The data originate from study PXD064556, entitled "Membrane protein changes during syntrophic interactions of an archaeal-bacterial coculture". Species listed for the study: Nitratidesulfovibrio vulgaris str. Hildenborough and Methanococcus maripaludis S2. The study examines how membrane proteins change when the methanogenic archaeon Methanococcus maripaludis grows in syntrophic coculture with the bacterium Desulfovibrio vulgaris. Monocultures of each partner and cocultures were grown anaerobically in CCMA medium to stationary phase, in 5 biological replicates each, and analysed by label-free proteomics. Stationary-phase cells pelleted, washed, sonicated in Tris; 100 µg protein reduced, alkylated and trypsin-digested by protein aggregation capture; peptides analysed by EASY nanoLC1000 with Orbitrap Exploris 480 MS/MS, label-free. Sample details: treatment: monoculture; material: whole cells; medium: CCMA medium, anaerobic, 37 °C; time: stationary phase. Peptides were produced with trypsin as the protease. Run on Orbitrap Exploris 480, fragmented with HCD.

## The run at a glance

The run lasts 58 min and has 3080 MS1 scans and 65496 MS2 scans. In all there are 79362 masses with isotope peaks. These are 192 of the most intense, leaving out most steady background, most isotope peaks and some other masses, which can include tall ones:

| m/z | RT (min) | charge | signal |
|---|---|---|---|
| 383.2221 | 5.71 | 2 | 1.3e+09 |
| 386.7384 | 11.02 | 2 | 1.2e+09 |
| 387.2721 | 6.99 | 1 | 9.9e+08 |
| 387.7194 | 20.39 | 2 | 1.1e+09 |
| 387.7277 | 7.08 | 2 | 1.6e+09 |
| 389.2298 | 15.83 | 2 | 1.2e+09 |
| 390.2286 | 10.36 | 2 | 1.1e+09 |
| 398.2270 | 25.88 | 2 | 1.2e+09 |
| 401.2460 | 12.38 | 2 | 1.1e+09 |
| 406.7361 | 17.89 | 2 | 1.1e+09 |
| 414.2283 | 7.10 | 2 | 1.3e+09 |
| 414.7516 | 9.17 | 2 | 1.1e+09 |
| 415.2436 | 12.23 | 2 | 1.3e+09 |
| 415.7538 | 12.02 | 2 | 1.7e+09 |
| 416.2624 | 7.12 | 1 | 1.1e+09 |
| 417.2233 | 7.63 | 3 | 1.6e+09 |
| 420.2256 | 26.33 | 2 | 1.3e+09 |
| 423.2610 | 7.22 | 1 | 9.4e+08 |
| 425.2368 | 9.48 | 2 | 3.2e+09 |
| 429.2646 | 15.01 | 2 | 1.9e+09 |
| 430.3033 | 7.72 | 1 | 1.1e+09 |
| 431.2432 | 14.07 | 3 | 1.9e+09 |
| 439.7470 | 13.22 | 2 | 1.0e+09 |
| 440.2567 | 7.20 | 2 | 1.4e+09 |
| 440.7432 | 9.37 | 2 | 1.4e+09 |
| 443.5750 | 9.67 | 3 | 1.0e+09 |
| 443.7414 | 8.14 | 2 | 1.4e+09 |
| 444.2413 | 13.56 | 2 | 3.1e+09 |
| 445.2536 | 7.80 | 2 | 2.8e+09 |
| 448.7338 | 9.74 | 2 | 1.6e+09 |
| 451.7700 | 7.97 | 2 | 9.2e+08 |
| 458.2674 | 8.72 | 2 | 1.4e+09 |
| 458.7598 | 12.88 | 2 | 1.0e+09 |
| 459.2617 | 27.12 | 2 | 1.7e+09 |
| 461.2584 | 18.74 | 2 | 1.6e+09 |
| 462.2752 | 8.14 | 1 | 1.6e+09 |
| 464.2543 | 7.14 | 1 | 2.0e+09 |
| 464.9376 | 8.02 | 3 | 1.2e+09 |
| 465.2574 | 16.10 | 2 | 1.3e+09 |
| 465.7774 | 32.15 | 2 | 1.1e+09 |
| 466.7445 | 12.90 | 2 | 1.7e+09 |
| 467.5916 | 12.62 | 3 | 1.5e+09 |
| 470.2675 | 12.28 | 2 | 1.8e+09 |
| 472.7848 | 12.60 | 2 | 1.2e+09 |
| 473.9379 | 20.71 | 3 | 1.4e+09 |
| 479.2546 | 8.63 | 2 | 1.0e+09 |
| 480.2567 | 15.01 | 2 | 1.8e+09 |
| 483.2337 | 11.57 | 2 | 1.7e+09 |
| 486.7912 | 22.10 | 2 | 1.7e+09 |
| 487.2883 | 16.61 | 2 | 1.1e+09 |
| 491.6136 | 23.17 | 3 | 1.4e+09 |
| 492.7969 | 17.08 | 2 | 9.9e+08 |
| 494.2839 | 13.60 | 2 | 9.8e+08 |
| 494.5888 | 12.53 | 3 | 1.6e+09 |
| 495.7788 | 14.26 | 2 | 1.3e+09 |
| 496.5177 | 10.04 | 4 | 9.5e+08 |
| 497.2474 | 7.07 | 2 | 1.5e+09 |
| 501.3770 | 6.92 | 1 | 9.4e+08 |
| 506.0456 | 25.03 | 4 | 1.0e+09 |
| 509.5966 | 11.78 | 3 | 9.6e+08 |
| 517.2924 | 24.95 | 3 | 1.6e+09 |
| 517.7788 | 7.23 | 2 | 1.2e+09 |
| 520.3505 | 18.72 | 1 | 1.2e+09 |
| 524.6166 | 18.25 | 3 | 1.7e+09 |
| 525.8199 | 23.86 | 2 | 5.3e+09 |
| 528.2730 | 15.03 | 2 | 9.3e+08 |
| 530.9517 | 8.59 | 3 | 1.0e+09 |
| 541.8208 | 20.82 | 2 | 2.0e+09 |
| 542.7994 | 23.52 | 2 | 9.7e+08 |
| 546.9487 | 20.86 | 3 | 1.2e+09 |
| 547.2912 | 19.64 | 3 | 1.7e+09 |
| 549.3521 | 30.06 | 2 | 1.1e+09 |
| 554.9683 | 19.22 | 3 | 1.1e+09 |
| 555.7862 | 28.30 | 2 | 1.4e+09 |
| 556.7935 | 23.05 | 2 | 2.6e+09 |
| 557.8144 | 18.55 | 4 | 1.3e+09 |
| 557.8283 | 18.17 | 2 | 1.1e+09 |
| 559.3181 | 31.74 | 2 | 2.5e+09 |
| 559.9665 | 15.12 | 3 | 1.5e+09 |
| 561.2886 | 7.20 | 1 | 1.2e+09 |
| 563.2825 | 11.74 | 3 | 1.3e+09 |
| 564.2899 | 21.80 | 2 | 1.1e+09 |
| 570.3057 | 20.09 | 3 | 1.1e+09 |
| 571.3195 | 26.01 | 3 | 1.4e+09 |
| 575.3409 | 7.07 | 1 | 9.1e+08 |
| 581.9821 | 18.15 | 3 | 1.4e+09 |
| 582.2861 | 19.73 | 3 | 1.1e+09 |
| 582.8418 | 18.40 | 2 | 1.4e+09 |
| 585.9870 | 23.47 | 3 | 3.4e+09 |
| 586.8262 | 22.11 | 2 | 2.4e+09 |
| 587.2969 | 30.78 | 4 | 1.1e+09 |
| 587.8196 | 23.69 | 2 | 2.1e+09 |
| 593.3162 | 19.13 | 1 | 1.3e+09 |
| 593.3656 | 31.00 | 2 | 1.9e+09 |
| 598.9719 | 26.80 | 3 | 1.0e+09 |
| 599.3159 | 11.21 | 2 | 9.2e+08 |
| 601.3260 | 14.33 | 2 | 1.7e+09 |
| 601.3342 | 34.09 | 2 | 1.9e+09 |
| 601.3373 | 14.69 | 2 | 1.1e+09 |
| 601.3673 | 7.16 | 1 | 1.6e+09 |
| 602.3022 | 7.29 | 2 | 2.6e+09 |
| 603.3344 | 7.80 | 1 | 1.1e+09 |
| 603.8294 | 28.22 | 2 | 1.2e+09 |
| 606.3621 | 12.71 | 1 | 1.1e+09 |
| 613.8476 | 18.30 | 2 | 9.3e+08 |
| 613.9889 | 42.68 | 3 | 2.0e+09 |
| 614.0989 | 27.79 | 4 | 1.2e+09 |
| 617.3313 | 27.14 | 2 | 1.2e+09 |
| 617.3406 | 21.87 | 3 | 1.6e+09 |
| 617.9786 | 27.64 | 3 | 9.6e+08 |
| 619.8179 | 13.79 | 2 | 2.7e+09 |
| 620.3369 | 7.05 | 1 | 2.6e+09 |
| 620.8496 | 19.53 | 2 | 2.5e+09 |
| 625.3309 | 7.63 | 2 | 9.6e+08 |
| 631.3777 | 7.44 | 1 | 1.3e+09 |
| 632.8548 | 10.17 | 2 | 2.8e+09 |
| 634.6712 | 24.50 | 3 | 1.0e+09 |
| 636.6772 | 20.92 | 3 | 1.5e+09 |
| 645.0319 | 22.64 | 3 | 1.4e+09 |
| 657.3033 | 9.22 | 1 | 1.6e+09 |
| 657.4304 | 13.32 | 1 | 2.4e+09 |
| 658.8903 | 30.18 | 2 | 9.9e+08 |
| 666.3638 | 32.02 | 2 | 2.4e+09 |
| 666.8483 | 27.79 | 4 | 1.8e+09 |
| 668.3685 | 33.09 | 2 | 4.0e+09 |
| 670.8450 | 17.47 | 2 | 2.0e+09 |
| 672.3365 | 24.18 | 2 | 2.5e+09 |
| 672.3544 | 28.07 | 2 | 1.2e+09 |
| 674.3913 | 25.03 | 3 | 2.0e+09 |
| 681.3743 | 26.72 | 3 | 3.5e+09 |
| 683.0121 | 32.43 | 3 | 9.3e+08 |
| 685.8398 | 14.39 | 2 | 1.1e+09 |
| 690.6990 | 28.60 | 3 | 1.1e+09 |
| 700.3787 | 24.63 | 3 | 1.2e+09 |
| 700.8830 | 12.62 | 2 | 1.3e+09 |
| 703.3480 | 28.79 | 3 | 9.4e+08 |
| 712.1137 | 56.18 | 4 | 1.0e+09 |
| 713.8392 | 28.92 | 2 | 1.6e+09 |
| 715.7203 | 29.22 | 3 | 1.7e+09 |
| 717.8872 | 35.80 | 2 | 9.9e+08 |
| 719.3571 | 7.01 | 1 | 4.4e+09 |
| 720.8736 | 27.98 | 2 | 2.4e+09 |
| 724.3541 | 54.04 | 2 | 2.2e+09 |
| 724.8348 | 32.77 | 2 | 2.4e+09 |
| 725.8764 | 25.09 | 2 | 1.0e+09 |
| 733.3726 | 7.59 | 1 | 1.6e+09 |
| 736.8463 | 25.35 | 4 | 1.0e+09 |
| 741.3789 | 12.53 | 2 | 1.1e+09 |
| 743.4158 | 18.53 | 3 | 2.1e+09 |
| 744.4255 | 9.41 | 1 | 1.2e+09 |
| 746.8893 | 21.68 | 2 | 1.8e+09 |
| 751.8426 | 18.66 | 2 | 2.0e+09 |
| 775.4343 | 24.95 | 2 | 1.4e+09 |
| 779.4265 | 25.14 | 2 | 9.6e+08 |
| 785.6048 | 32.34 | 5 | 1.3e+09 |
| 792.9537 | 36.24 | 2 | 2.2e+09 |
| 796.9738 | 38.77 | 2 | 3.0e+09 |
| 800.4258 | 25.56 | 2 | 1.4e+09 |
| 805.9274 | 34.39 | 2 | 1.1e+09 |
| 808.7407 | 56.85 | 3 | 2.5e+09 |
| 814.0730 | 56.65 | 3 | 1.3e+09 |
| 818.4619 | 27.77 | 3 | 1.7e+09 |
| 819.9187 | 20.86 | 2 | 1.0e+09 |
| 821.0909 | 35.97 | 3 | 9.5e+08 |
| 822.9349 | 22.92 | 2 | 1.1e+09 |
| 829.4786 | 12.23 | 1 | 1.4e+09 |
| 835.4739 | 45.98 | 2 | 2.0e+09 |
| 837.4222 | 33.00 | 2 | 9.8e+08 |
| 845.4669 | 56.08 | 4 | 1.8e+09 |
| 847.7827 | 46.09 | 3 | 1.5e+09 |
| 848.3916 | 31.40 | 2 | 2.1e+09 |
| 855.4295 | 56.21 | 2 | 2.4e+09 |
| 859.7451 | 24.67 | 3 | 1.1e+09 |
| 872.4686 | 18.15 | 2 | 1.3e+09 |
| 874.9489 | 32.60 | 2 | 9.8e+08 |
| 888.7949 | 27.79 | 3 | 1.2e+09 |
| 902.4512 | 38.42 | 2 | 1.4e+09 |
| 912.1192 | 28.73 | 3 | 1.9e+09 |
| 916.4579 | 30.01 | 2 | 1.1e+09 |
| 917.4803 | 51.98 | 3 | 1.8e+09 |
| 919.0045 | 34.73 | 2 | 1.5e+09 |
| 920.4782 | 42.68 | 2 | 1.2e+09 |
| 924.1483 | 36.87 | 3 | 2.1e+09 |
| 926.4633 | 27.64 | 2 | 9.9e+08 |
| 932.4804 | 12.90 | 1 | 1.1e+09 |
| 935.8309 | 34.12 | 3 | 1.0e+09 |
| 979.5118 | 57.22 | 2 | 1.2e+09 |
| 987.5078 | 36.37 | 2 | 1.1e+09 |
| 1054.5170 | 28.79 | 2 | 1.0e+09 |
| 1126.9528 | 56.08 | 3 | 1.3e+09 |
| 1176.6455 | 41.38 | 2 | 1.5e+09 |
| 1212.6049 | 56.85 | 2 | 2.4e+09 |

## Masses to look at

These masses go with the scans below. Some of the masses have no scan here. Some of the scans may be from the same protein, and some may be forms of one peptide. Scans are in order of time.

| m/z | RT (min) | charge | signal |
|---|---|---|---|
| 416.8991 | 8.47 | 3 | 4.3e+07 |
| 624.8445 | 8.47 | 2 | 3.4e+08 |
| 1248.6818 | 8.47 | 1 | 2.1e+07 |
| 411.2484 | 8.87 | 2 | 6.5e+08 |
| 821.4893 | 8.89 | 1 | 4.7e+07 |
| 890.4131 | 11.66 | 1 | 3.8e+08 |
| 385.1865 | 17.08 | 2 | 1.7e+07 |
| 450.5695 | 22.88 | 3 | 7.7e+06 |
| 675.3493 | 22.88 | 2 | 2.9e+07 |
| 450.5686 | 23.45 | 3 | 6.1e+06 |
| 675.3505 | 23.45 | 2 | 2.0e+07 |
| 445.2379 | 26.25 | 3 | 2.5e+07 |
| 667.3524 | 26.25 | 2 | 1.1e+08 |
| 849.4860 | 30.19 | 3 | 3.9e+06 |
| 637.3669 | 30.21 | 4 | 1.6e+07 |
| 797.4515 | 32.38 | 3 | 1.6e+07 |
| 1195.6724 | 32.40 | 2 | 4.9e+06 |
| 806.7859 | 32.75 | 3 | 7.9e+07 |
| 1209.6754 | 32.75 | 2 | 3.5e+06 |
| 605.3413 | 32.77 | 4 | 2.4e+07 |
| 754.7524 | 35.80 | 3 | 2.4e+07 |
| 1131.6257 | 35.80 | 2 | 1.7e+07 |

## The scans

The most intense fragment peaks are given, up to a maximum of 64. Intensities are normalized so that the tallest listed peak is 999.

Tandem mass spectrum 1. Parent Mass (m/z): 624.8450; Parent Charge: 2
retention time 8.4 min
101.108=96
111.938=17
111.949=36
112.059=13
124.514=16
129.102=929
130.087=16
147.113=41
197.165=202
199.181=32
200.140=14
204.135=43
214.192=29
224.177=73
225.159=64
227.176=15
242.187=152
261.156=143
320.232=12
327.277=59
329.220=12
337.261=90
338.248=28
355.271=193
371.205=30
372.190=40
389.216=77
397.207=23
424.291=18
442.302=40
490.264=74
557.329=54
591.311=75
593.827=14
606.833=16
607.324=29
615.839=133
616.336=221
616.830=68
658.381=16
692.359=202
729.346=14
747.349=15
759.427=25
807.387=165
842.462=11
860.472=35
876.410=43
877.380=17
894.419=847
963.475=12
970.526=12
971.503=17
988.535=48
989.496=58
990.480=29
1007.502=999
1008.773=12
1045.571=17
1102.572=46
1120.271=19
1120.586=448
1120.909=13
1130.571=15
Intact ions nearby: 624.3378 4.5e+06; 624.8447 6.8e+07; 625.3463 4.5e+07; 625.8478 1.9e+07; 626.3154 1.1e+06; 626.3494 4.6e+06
Matched peaks: 147.113: y1, 204.135: y2, 261.156: y3, 389.216: y4, 490.264: y5, 591.311: y6, 692.359: y7, 807.387: y8, 894.419: y9, 1007.502: y10, 1120.586: y11, 242.187: b2, 355.271: b3, 442.302: b4, 557.329: b5, 658.381: b6, 759.427: b7, 860.472: b8, 988.535: b9, 1102.572: b11, 129.102: y1-H2O, 130.087: y1-NH3, 371.205: y4-H2O, 372.190: y4-NH3, 876.410: y9-H2O, 989.496: y10-H2O, 990.480: y10-NH3, 224.177: b2-H2O, 225.159: b2-NH3, 337.261: b3-H2O, 338.248: b3-NH3, 424.291: b4-H2O, 842.462: b8-H2O, 970.526: b9-H2O, 971.503: b9-NH3, 101.108: a1, 214.192: a2, 327.277: a3, 615.839: p-H2O²⁺, 616.336: p-NH3²⁺, 199.181: int. LI-CO, 227.176: int. LI
ID: KLISDTTTQGGK (prob. 99%)

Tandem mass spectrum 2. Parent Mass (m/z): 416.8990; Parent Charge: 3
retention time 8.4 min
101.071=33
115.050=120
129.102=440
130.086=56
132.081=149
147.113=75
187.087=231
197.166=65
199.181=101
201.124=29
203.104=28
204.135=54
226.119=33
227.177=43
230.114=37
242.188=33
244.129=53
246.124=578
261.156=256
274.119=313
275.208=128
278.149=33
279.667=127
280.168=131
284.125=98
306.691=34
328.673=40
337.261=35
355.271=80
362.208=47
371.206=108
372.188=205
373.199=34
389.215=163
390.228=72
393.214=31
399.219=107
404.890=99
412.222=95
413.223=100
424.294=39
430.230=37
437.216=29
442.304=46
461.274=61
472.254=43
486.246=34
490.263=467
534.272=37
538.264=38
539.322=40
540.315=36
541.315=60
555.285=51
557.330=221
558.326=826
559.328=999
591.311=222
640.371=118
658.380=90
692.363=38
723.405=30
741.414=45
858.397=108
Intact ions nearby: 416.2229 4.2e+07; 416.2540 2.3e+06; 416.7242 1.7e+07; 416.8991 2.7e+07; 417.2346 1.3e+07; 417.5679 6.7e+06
The same neutral mass as scan 1, in a different charge state and at about the same time. Recurring here: that scan's b6, y1, y2, y3, y4, y5, y6 and y7.
Matched peaks: 147.113: y1, 204.135: y2, 261.156: y3, 389.215: y4, 490.263: y5, 591.311: y6, 692.363: y7, 242.188: b2, 355.271: b3, 442.304: b4, 557.330: b5, 658.380: b6, 129.102: y1-H2O, 130.086: y1-NH3, 244.129: y3-NH3, 371.206: y4-H2O, 372.188: y4-NH3, 472.254: y5-H2O, 337.261: b3-H2O, 424.294: b4-H2O, 539.322: b5-H2O, 640.371: b6-H2O, 741.414: b7-H2O, 101.071: imm Q
ID: KLISDTTTQGGK (prob. 99%)

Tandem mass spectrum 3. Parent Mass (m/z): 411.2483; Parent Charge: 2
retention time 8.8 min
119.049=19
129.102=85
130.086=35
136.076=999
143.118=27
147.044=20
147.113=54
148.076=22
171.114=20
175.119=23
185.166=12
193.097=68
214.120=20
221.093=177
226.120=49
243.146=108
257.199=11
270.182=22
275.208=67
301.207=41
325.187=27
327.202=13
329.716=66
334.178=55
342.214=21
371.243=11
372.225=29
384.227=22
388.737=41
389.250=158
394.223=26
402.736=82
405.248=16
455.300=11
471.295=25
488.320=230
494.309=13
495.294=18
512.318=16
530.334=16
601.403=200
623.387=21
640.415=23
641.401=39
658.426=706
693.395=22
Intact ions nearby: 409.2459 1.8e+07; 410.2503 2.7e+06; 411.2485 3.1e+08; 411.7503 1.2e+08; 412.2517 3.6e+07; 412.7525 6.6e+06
Matched peaks: 147.113: y1, 275.208: y2, 389.250: y3, 488.320: y4, 601.403: y5, 301.207: y5²⁺, 658.426: y6, 329.716: y6²⁺, 221.093: b2, 334.178: b3, 129.102: y1-H2O, 130.086: y1-NH3, 257.199: y2-H2O, 371.243: y3-H2O, 372.225: y3-NH3, 471.295: y4-NH3, 641.401: y6-NH3, 193.097: a2, 402.736: p-NH3²⁺, 143.118: int. GL-CO, 171.114: int. GL, 214.120: int. VN, 243.146: int. NK, 270.182: int. GLV, 327.202: int. LVN, 342.214: int. VNK, 384.227: int. GLVN, 455.300: int. LVNK, 136.076: imm Y
ID: YGLVNKK (prob. 99%)

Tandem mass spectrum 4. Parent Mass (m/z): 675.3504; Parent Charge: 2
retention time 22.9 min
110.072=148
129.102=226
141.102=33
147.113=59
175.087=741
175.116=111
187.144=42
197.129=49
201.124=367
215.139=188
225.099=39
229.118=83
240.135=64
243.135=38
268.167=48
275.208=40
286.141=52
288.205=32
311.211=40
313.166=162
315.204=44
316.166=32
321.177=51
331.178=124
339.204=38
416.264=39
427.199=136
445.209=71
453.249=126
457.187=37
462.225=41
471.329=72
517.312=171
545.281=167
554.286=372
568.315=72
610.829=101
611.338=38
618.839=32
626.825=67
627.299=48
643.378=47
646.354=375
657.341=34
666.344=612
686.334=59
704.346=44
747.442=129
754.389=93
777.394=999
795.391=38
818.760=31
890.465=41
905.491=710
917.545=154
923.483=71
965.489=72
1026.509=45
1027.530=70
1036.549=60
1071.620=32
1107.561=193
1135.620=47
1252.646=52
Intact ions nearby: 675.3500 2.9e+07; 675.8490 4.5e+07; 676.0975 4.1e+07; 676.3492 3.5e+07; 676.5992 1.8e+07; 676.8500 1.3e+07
Matched peaks: 288.205: y2, 416.264: y3, 517.312: y4, 646.354: y5, 777.394: y6, 905.491: y7, 453.249: y7²⁺, 1107.561: y8, 554.286: y8²⁺, 610.829: y9²⁺, 243.135: b2, 445.209: b3, 704.346: b5, 545.281: y8-H2O²⁺, 427.199: b3-H2O, 686.334: b5-H2O, 215.139: a2, 666.344: p-H2O²⁺, 316.166: int. LW(ox), 331.178: int. W(ox)K
ID: ELW(ox)KMETQLR (prob. 99%)
Probable second peptide in the scan: LTAM(ox)GIFEPVKK/2 at m/z 675.38, with 147.113: y1, 275.208: y2, 471.329: y4, 747.442: y6, 917.545: y8, 1135.620: y10

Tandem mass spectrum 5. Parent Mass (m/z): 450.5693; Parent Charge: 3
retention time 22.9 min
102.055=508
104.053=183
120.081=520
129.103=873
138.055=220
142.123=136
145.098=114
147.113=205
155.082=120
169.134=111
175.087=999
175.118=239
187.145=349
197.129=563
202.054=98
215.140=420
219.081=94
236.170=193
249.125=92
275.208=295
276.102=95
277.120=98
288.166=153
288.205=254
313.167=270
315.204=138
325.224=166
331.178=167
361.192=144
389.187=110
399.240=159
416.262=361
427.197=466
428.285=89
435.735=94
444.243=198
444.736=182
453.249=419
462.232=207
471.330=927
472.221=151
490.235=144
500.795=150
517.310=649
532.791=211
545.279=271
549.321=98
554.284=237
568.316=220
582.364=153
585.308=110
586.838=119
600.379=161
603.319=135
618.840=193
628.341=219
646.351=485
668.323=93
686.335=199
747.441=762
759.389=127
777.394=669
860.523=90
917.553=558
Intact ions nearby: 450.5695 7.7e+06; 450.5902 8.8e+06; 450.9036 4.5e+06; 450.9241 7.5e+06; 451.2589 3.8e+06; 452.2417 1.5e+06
Same neutral mass as scan 4, in a different charge state and at about the same time. The peaks in common include scan 4's y2, y3, y4, y5, y6, y7²⁺ and y8²⁺.
Matched peaks: 175.118: y1, 288.205: y2, 416.262: y3, 517.310: y4, 646.351: y5, 777.394: y6, 453.249: y7²⁺, 554.284: y8²⁺, 399.240: y3-NH3, 628.341: y5-H2O, 759.389: y6-H2O, 444.243: y7-H2O²⁺, 444.736: y7-NH3²⁺, 545.279: y8-H2O²⁺, 427.197: b3-H2O, 686.335: b5-H2O, 102.055: a1, 215.140: a2, 389.187: int. KME, 104.053: imm M
ID: ELW(ox)KMETQLR (prob. 70%) or ELWKM(ox)ETQLR (prob. 30%)
Probable second peptide in the scan: LTAM(ox)GIFEPVKK/3 at m/z 450.59, with 147.113: y1, 275.208: y2, 471.330: y4, 490.235: b5, 603.319: b6, 747.441: y6, 860.523: y7, 917.553: y8

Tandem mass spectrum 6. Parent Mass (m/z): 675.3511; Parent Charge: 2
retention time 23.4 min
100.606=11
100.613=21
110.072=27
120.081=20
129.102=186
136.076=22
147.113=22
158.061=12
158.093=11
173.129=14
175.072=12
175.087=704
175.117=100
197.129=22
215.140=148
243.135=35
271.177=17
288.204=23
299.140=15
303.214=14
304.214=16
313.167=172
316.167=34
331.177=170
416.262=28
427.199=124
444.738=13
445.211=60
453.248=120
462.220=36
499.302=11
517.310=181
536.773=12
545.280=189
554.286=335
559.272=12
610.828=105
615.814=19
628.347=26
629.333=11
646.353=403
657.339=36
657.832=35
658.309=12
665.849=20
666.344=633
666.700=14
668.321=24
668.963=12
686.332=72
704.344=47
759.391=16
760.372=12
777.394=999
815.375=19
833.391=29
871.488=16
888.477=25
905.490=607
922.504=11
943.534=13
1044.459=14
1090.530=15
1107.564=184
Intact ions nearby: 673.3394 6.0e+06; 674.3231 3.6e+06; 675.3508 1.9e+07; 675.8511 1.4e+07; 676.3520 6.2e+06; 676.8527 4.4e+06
The same precursor as scan 4. The peaks in common include that scan's y4, y5, y6, y7, y7²⁺, y8, y8²⁺ and y9²⁺.
Matched peaks: 175.117: y1, 288.204: y2, 416.262: y3, 517.310: y4, 646.353: y5, 777.394: y6, 905.490: y7, 453.248: y7²⁺, 1107.564: y8, 554.286: y8²⁺, 610.828: y9²⁺, 243.135: b2, 445.211: b3, 704.344: b5, 833.391: b6, 158.093: y1-NH3, 271.177: y2-NH3, 499.302: y4-H2O, 628.347: y5-H2O, 629.333: y5-NH3, 759.391: y6-H2O, 760.372: y6-NH3, 444.738: y7-NH3²⁺, 1090.530: y8-NH3, 545.280: y8-H2O²⁺, 427.199: b3-H2O, 686.332: b5-H2O, 815.375: b6-H2O, 215.140: a2, 666.344: p-H2O²⁺, 316.167: int. LW(ox), 331.177: int. W(ox)K, 462.220: int. W(ox)KM
ID: ELW(ox)KMETQLR (prob. 99%)

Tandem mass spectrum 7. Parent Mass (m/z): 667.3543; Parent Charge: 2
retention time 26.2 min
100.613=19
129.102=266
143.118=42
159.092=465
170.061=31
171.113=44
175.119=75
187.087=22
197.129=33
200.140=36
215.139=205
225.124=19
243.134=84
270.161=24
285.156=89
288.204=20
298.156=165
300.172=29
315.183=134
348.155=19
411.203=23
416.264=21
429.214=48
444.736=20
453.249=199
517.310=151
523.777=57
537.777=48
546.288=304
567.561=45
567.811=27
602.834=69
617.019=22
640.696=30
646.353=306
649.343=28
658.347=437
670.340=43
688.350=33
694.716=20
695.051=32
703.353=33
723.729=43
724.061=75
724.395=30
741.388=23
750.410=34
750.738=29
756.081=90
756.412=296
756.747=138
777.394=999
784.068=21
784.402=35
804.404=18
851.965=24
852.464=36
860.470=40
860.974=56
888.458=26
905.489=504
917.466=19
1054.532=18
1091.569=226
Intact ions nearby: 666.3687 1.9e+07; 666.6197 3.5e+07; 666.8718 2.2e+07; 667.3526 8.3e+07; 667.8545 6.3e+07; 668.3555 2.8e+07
Relative to scan 4, this peptide measures about 15.99 Da lighter. Recurring here: scan 4's b2, y2, y3, y4, y5, y6, y7 and y7²⁺. Shifted by that mass, divided by the ion's charge: scan 4's b3 to 429.214, b5 to 688.350, y8 to 1091.569, y8²⁺ to 546.288, y9²⁺ to 602.834.
Matched peaks: 175.119: y1, 288.204: y2, 416.264: y3, 517.310: y4, 646.353: y5, 777.394: y6, 905.489: y7, 453.249: y7²⁺, 1091.569: y8, 546.288: y8²⁺, 602.834: y9²⁺, 243.134: b2, 429.214: b3, 688.350: b5, 888.458: y7-NH3, 444.736: y7-NH3²⁺, 537.777: y8-NH3²⁺, 225.124: b2-H2O, 411.203: b3-H2O, 670.340: b5-H2O, 215.139: a2, 658.347: p-H2O²⁺, 300.172: int. LW, 315.183: int. WK, 159.092: imm W
ID: ELWKMETQLR (prob. 99%)

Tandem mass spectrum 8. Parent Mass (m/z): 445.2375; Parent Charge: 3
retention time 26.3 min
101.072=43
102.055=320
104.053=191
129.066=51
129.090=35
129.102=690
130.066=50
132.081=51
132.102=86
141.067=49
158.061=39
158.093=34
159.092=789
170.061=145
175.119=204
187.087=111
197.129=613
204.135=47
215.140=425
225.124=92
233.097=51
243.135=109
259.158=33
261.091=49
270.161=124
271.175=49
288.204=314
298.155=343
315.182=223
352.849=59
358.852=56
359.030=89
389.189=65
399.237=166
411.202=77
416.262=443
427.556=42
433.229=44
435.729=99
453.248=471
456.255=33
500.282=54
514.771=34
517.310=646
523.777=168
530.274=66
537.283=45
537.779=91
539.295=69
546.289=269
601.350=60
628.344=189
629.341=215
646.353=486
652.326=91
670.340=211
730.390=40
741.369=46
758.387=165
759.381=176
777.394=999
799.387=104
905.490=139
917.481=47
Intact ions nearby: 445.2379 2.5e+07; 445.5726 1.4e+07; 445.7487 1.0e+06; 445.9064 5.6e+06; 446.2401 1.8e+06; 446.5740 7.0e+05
Same neutral mass as scan 7, at another charge and at about the same time. Recurring here: scan 7's y2, y3, y4, y5, y6, y7, y7²⁺ and y8²⁺.
Matched peaks: 175.119: y1, 288.204: y2, 416.262: y3, 517.310: y4, 259.158: y4²⁺, 646.353: y5, 777.394: y6, 905.490: y7, 453.248: y7²⁺, 546.289: y8²⁺, 243.135: b2, 158.093: y1-NH3, 271.175: y2-NH3, 399.237: y3-NH3, 500.282: y4-NH3, 628.344: y5-H2O, 759.381: y6-H2O, 537.283: y8-H2O²⁺, 537.779: y8-NH3²⁺, 225.124: b2-H2O, 411.202: b3-H2O, 539.295: b4-H2O, 670.340: b5-H2O, 799.387: b6-H2O, 102.055: a1, 215.140: a2, 233.097: int. ME-CO, 261.091: int. ME, 315.182: int. WK, 389.189: int. KME, 101.072: imm Q, 104.053: imm M, 159.092: imm W
ID: ELWKMETQLR (prob. 99%)

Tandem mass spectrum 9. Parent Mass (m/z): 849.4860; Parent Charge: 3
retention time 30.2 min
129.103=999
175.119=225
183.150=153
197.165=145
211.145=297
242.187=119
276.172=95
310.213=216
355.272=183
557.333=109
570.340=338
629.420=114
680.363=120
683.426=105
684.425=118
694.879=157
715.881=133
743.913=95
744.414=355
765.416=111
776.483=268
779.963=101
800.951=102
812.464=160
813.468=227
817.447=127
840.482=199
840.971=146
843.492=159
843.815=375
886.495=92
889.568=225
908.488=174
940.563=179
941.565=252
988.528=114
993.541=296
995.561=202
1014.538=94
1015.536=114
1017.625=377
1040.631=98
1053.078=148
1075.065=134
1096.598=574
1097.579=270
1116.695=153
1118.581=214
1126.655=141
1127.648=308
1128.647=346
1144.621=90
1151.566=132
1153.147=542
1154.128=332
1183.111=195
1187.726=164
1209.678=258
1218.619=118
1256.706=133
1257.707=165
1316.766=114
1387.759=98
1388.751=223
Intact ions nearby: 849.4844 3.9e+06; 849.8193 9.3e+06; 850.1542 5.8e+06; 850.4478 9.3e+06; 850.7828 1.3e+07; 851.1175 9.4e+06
Compared with scan 1, the neutral mass is about 1297.76 Da heavier. Shared peaks include that scan's b2, b3, b5 and b9.
Matched peaks: 175.119: y1, 629.420: y5, 776.483: y6, 889.568: y7, 1017.625: y8, 1116.695: y9, 1187.726: y10, 1316.766: y11, 779.963: y14²⁺, 995.561: y18²⁺, 1053.078: y19²⁺, 1096.598: y20²⁺, 1153.147: y21²⁺, 1209.678: y22²⁺, 242.187: b2, 355.272: b3, 557.333: b5, 988.528: b9, 680.363: b13²⁺, 715.881: b14²⁺, 765.416: b15²⁺, 1144.621: y21-NH3²⁺, 843.492: p-H2O³⁺, 843.815: p-NH3³⁺
ID: KLISDTTTQGGKEAVQLFNVLKR (prob. 99%)

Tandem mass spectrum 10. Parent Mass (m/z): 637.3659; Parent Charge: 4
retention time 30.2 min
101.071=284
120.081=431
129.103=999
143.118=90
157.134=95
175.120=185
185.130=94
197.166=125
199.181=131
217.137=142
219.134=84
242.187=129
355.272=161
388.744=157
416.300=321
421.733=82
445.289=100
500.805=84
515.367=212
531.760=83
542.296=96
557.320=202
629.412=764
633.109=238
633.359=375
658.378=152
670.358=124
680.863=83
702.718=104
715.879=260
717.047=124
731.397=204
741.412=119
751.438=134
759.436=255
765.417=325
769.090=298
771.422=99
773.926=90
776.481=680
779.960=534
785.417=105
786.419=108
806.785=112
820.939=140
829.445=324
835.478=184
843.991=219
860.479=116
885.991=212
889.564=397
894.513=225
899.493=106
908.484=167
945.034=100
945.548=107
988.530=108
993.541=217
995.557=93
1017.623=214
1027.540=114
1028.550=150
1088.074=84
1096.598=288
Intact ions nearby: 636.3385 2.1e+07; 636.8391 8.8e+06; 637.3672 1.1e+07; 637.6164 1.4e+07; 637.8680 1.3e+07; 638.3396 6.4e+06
The same neutral mass as scan 9, at another charge and at about the same time. The peaks in common include that scan's y1, y5, y6, y7, y8, y14²⁺, y18²⁺ and y20²⁺.
Matched peaks: 175.120: y1, 416.300: y3, 515.367: y4, 629.412: y5, 776.481: y6, 388.744: y6²⁺, 889.564: y7, 445.289: y7²⁺, 1017.623: y8, 779.960: y14²⁺, 843.991: y15²⁺, 894.513: y16²⁺, 945.034: y17²⁺, 995.557: y18²⁺, 1096.598: y20²⁺, 731.397: y20³⁺, 769.090: y21³⁺, 806.785: y22³⁺, 242.187: b2, 355.272: b3, 658.378: b6, 759.436: b7, 860.479: b8, 988.530: b9, 715.879: b14²⁺, 765.417: b15²⁺, 829.445: b16²⁺, 885.991: b17²⁺, 500.805: y8-NH3²⁺, 835.478: y15-NH3²⁺, 1088.074: y20-NH3²⁺, 741.412: b7-H2O, 421.733: b8-H2O²⁺, 1027.540: b10-H2O, 820.939: b16-NH3²⁺, 633.109: p-NH3⁴⁺, 101.071: imm Q, 120.081: imm F, 633.359: p-NH3⁴⁺ 13C
ID: KLISDTTTQGGKEAVQLFNVLKR (prob. 99%)

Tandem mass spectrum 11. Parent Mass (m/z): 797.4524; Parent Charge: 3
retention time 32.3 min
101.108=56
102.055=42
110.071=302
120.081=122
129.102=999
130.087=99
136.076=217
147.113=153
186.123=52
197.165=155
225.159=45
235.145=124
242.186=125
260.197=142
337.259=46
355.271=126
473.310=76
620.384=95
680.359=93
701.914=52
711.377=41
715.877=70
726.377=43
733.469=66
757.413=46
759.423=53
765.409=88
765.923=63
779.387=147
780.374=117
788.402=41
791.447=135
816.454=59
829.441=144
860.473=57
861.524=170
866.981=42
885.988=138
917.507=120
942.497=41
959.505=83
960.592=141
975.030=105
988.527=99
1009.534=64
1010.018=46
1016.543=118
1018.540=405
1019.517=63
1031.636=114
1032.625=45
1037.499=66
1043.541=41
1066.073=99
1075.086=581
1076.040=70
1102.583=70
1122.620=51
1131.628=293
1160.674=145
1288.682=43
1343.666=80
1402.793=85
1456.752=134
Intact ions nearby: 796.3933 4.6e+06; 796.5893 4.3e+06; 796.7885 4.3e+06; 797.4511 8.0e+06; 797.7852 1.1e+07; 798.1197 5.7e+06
Against scan 10, the neutral mass is about 156.10 Da lighter. Recurring here: that scan's b3, b7, b8, b9, b14²⁺, b15²⁺, b16²⁺ and b17²⁺. Shifted by that mass: scan 10's y3 to 260.197 (y2 here), y5 to 473.310 (y4 here), y6 to 620.384 (y5 here), y7 to 733.469 (y6 here), y8 to 861.524 (y7 here).
Matched peaks: 147.113: y1, 260.197: y2, 473.310: y4, 620.384: y5, 733.469: y6, 861.524: y7, 960.592: y8, 1031.636: y9, 1160.674: y10, 1402.793: y13, 701.914: y13²⁺, 765.923: y14²⁺, 816.454: y15²⁺, 866.981: y16²⁺, 917.507: y17²⁺, 975.030: y18²⁺, 1018.540: y19²⁺, 1075.086: y20²⁺, 1131.628: y21²⁺, 242.186: b2, 355.271: b3, 759.423: b7, 860.473: b8, 988.527: b9, 1102.583: b11, 680.359: b13²⁺, 715.877: b14²⁺, 765.409: b15²⁺, 829.441: b16²⁺, 885.988: b17²⁺, 959.505: b18²⁺, 1016.543: b19²⁺, 1066.073: b20²⁺, 1122.620: b21²⁺, 129.102: y1-H2O, 130.087: y1-NH3, 757.413: y14-NH3²⁺, 1009.534: y19-H2O²⁺, 1010.018: y19-NH3²⁺, 225.159: b2-NH3, 337.259: b3-H2O, 101.108: a1, 791.447: p-H2O³⁺, 186.123: int. GK, 102.055: imm E, 120.081: imm F
ID: KLISDTTTQGGKEAVQLFNVLK (prob. 99%)

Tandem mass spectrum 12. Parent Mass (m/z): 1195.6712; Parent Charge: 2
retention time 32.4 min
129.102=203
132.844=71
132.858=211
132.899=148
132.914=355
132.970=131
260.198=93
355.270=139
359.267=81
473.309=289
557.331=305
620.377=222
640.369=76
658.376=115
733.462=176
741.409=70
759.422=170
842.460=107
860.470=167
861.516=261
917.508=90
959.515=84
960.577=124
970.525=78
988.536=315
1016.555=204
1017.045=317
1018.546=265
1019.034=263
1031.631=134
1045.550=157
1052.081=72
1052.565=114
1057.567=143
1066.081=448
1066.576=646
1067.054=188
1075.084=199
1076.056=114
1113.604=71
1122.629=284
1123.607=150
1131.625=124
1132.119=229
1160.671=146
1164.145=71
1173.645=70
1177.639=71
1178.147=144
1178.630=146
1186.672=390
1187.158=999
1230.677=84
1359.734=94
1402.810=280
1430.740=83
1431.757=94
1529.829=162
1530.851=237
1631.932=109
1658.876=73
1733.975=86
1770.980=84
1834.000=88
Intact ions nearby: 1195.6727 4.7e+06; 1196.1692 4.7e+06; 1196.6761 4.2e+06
The same neutral mass as scan 11, in a different charge state and at about the same time. Recurring here: that scan's y8, y9, y10, y13, y17²⁺, y19²⁺, y20²⁺ and y21²⁺.
Matched peaks: 260.198: y2, 359.267: y3, 473.309: y4, 620.377: y5, 733.462: y6, 861.516: y7, 960.577: y8, 1031.631: y9, 1160.671: y10, 1402.810: y13, 1530.851: y14, 1631.932: y15, 1834.000: y17, 917.508: y17²⁺, 1018.546: y19²⁺, 1075.084: y20²⁺, 1131.625: y21²⁺, 355.270: b3, 557.331: b5, 658.376: b6, 759.422: b7, 860.470: b8, 988.536: b9, 1045.550: b10, 1230.677: b12, 1359.734: b13, 1430.740: b14, 1529.829: b15, 1770.980: b17, 959.515: b18²⁺, 1016.555: b19²⁺, 1066.081: b20²⁺, 1122.629: b21²⁺, 129.102: y1-H2O, 1066.576: y20-NH3²⁺, 640.369: b6-H2O, 741.409: b7-H2O, 842.460: b8-H2O, 970.525: b9-H2O, 1057.567: b20-NH3²⁺, 1113.604: b21-H2O²⁺, 1186.672: p-H2O²⁺, 1187.158: p-NH3²⁺, 1132.119: y21²⁺ 13C
ID: KLISDTTTQGGKEAVQLFNVLK (prob. 99%)

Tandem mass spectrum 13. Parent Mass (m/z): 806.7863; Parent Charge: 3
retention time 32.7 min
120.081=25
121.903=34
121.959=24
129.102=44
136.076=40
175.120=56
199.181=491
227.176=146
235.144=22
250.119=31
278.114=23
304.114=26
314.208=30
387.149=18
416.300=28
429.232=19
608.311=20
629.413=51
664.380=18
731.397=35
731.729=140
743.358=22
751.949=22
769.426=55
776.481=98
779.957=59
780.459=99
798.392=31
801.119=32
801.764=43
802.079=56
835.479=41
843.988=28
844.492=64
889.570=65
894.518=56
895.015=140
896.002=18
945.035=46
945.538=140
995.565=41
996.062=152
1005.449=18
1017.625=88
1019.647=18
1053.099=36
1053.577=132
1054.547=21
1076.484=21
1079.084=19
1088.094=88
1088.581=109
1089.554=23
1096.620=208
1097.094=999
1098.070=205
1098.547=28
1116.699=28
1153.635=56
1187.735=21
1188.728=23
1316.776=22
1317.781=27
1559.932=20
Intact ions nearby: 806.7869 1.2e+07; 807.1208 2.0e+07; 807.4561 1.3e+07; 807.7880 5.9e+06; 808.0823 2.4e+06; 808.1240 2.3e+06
Relative to scan 10, this peptide measures about 128.10 Da lighter. Recurring here: that scan's y7, y8, y14²⁺, y15²⁺, y16²⁺, y17²⁺, y18²⁺ and y20³⁺. Moved by the same mass: that scan's b3 to 227.176 (b2 here).
Matched peaks: 175.120: y1, 416.300: y3, 629.413: y5, 776.481: y6, 889.570: y7, 1017.625: y8, 1116.699: y9, 1187.735: y10, 1316.776: y11, 779.957: y14²⁺, 843.988: y15²⁺, 894.518: y16²⁺, 945.035: y17²⁺, 995.565: y18²⁺, 731.397: y20³⁺, 227.176: b2, 314.208: b3, 429.232: b4, 835.479: y15-NH3²⁺, 1088.094: y20-NH3²⁺, 199.181: a2, 801.119: p-NH3³⁺, 304.114: int. SDT, 120.081: imm F, 780.459: y14²⁺ 13C, 1317.781: y11 13C
ID: LISDTTTQGGKEAVQLFNVLKR (prob. 99%)

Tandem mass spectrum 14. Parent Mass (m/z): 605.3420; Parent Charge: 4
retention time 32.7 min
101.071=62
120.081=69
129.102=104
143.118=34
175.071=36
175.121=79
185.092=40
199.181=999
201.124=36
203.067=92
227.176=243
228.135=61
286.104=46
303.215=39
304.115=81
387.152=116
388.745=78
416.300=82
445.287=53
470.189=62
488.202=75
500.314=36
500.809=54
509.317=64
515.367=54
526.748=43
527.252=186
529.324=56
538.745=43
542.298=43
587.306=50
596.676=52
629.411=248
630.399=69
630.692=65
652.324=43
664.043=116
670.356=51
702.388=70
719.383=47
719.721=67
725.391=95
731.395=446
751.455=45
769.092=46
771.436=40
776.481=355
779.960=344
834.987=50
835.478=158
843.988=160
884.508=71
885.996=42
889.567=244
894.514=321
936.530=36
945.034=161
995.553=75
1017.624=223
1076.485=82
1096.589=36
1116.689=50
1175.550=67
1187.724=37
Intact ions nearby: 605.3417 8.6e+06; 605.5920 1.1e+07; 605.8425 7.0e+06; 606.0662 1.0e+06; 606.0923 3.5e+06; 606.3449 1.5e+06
Same neutral mass as scan 13, in a different charge state and at about the same time. Shared peaks include scan 13's y9, y10, y14²⁺, y15²⁺, y16²⁺, y17²⁺, y18²⁺ and y20³⁺.
Matched peaks: 175.121: y1, 303.215: y2, 416.300: y3, 515.367: y4, 629.411: y5, 776.481: y6, 388.745: y6²⁺, 889.567: y7, 445.287: y7²⁺, 1017.624: y8, 509.317: y8²⁺, 1116.689: y9, 1187.724: y10, 751.455: y13²⁺, 779.960: y14²⁺, 843.988: y15²⁺, 894.514: y16²⁺, 596.676: y16³⁺, 945.034: y17²⁺, 995.553: y18²⁺, 664.043: y18³⁺, 702.388: y19³⁺, 1096.589: y20²⁺, 731.395: y20³⁺, 769.092: y21³⁺, 227.176: b2, 500.809: y8-NH3²⁺, 834.987: y15-H2O²⁺, 835.478: y15-NH3²⁺, 885.996: y16-NH3²⁺, 936.530: y17-NH3²⁺, 199.181: a2, 175.071: int. SD-CO, 201.124: int. IS, 203.067: int. SD, 228.135: int. VQ, 286.104: int. SDT-H2O, 304.115: int. SDT, 101.071: imm Q, 120.081: imm F
ID: LISDTTTQGGKEAVQLFNVLKR (prob. 99%)

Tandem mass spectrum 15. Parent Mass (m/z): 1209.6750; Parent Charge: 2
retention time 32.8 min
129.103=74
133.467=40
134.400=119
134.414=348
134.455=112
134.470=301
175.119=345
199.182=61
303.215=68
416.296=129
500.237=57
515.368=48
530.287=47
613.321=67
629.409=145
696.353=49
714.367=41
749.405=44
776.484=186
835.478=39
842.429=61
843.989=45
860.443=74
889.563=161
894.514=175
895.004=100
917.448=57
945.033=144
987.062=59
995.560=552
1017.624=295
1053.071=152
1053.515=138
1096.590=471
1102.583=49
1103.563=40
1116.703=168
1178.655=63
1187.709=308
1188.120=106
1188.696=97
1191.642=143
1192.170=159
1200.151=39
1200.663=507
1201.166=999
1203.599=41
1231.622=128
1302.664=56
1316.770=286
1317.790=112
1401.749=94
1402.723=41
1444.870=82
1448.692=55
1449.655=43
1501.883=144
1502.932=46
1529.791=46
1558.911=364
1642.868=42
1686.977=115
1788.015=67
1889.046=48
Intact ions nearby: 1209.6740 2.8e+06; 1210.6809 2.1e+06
The same neutral mass as scan 13, in a different charge state and at about the same time. Shared peaks include scan 13's y8, y9, y10, y11, y15²⁺, y16²⁺, y17²⁺ and y18²⁺.
Matched peaks: 175.119: y1, 303.215: y2, 416.296: y3, 515.368: y4, 629.409: y5, 776.484: y6, 889.563: y7, 1017.624: y8, 1116.703: y9, 1187.709: y10, 1316.770: y11, 1444.870: y12, 1501.883: y13, 1558.911: y14, 1686.977: y15, 843.989: y15²⁺, 1788.015: y16, 894.514: y16²⁺, 1889.046: y17, 945.033: y17²⁺, 995.560: y18²⁺, 1053.071: y19²⁺, 1096.590: y20²⁺, 530.287: b5, 860.443: b8, 917.448: b9, 1102.583: b11, 1231.622: b12, 1302.664: b13, 1401.749: b14, 1529.791: b15, 1642.868: b16, 835.478: y15-NH3²⁺, 987.062: y18-NH3²⁺, 613.321: b6-H2O, 714.367: b7-H2O, 842.429: b8-H2O, 199.182: a2, 1200.663: p-H2O²⁺, 1201.166: p-NH3²⁺
ID: LISDTTTQGGKEAVQLFNVLKR (prob. 99%)

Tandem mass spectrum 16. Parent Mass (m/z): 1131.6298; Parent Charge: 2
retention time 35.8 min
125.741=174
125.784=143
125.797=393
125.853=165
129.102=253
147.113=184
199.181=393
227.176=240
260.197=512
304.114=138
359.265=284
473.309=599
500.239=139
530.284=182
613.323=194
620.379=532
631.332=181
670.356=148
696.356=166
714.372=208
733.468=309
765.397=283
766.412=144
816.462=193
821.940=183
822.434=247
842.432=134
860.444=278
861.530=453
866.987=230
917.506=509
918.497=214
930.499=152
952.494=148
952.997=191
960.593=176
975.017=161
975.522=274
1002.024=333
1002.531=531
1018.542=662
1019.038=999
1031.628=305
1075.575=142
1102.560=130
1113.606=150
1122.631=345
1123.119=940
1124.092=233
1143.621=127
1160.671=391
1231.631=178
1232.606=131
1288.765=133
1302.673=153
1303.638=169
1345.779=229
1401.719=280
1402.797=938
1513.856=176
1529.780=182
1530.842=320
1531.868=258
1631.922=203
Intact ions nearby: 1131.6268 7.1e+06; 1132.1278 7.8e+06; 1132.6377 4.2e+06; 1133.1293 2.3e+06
Compared with scan 12, this peptide measures about 128.08 Da lighter. The peaks in common include that scan's y8, y9, y10, y13, y14, y15, y17²⁺ and y19²⁺. Moved by the same mass: scan 12's b6 to 530.284 (b5 here), b7 to 631.332 (b6 here), b9 to 860.444 (b8 here), b13 to 1231.631 (b12 here), b14 to 1302.673 (b13 here).
Matched peaks: 147.113: y1, 260.197: y2, 359.265: y3, 473.309: y4, 620.379: y5, 733.468: y6, 861.530: y7, 960.593: y8, 1031.628: y9, 1160.671: y10, 1288.765: y11, 1345.779: y12, 1402.797: y13, 1530.842: y14, 1631.922: y15, 816.462: y15²⁺, 866.987: y16²⁺, 917.506: y17²⁺, 975.017: y18²⁺, 1018.542: y19²⁺, 227.176: b2, 530.284: b5, 631.332: b6, 860.444: b8, 1102.560: b11, 1231.631: b12, 1302.673: b13, 1401.719: b14, 1529.780: b15, 765.397: b15²⁺, 821.940: b16²⁺, 952.494: b18²⁺, 1002.024: b19²⁺, 129.102: y1-H2O, 1513.856: y14-NH3, 613.323: b6-H2O, 714.372: b7-H2O, 842.432: b8-H2O, 199.181: a2, 1122.631: p-H2O²⁺, 1123.119: p-NH3²⁺, 304.114: int. SDT, 822.434: b16²⁺ 13C, 952.997: b18²⁺ 13C, 975.522: y18²⁺ 13C, 1002.531: b19²⁺ 13C, 1019.038: y19²⁺ 13C
ID: LISDTTTQGGKEAVQLFNVLK (prob. 99%)

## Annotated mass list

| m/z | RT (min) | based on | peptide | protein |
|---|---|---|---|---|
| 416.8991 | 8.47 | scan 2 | KLISDTTTQGGK | rps4 |
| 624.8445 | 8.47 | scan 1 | KLISDTTTQGGK | rps4 |
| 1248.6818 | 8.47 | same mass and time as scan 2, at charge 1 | KLISDTTTQGGK | rps4 |
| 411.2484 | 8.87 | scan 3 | YGLVNKK | rps4 |
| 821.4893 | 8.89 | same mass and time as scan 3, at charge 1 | YGLVNKK | rps4 |
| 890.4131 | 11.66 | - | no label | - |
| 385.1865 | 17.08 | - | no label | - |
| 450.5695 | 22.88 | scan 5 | ELW(ox)KMETQLR (site uncertain) | rps4 |
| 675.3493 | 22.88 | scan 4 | ELW(ox)KMETQLR | rps4 |
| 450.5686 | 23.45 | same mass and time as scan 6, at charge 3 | ELW(ox)KMETQLR | rps4 |
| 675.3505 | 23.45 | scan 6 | ELW(ox)KMETQLR | rps4 |
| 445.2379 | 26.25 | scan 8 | ELWKMETQLR | rps4 |
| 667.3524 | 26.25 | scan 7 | ELWKMETQLR | rps4 |
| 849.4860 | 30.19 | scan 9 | KLISDTTTQGGKEAVQLFNVLKR | rps4 |
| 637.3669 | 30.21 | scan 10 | KLISDTTTQGGKEAVQLFNVLKR | rps4 |
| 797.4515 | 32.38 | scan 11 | KLISDTTTQGGKEAVQLFNVLK | rps4 |
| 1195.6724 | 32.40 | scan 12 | KLISDTTTQGGKEAVQLFNVLK | rps4 |
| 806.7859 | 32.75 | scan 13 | LISDTTTQGGKEAVQLFNVLKR | rps4 |
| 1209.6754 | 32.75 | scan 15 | LISDTTTQGGKEAVQLFNVLKR | rps4 |
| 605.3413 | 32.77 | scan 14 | LISDTTTQGGKEAVQLFNVLKR | rps4 |
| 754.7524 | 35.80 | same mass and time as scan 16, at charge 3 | LISDTTTQGGKEAVQLFNVLK | rps4 |
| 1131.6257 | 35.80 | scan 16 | LISDTTTQGGKEAVQLFNVLK | rps4 |

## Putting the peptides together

- Scans 1, 2, 3, 4, 5, 6, 7, 8, 9, 10, 11, 12, 13, 14, 15 and 16: 7 peptides of Small ribosomal subunit protein uS4 (rps4, Q6LXN0). These scans cover residues 33-49 and 57-79 of its 178 residues.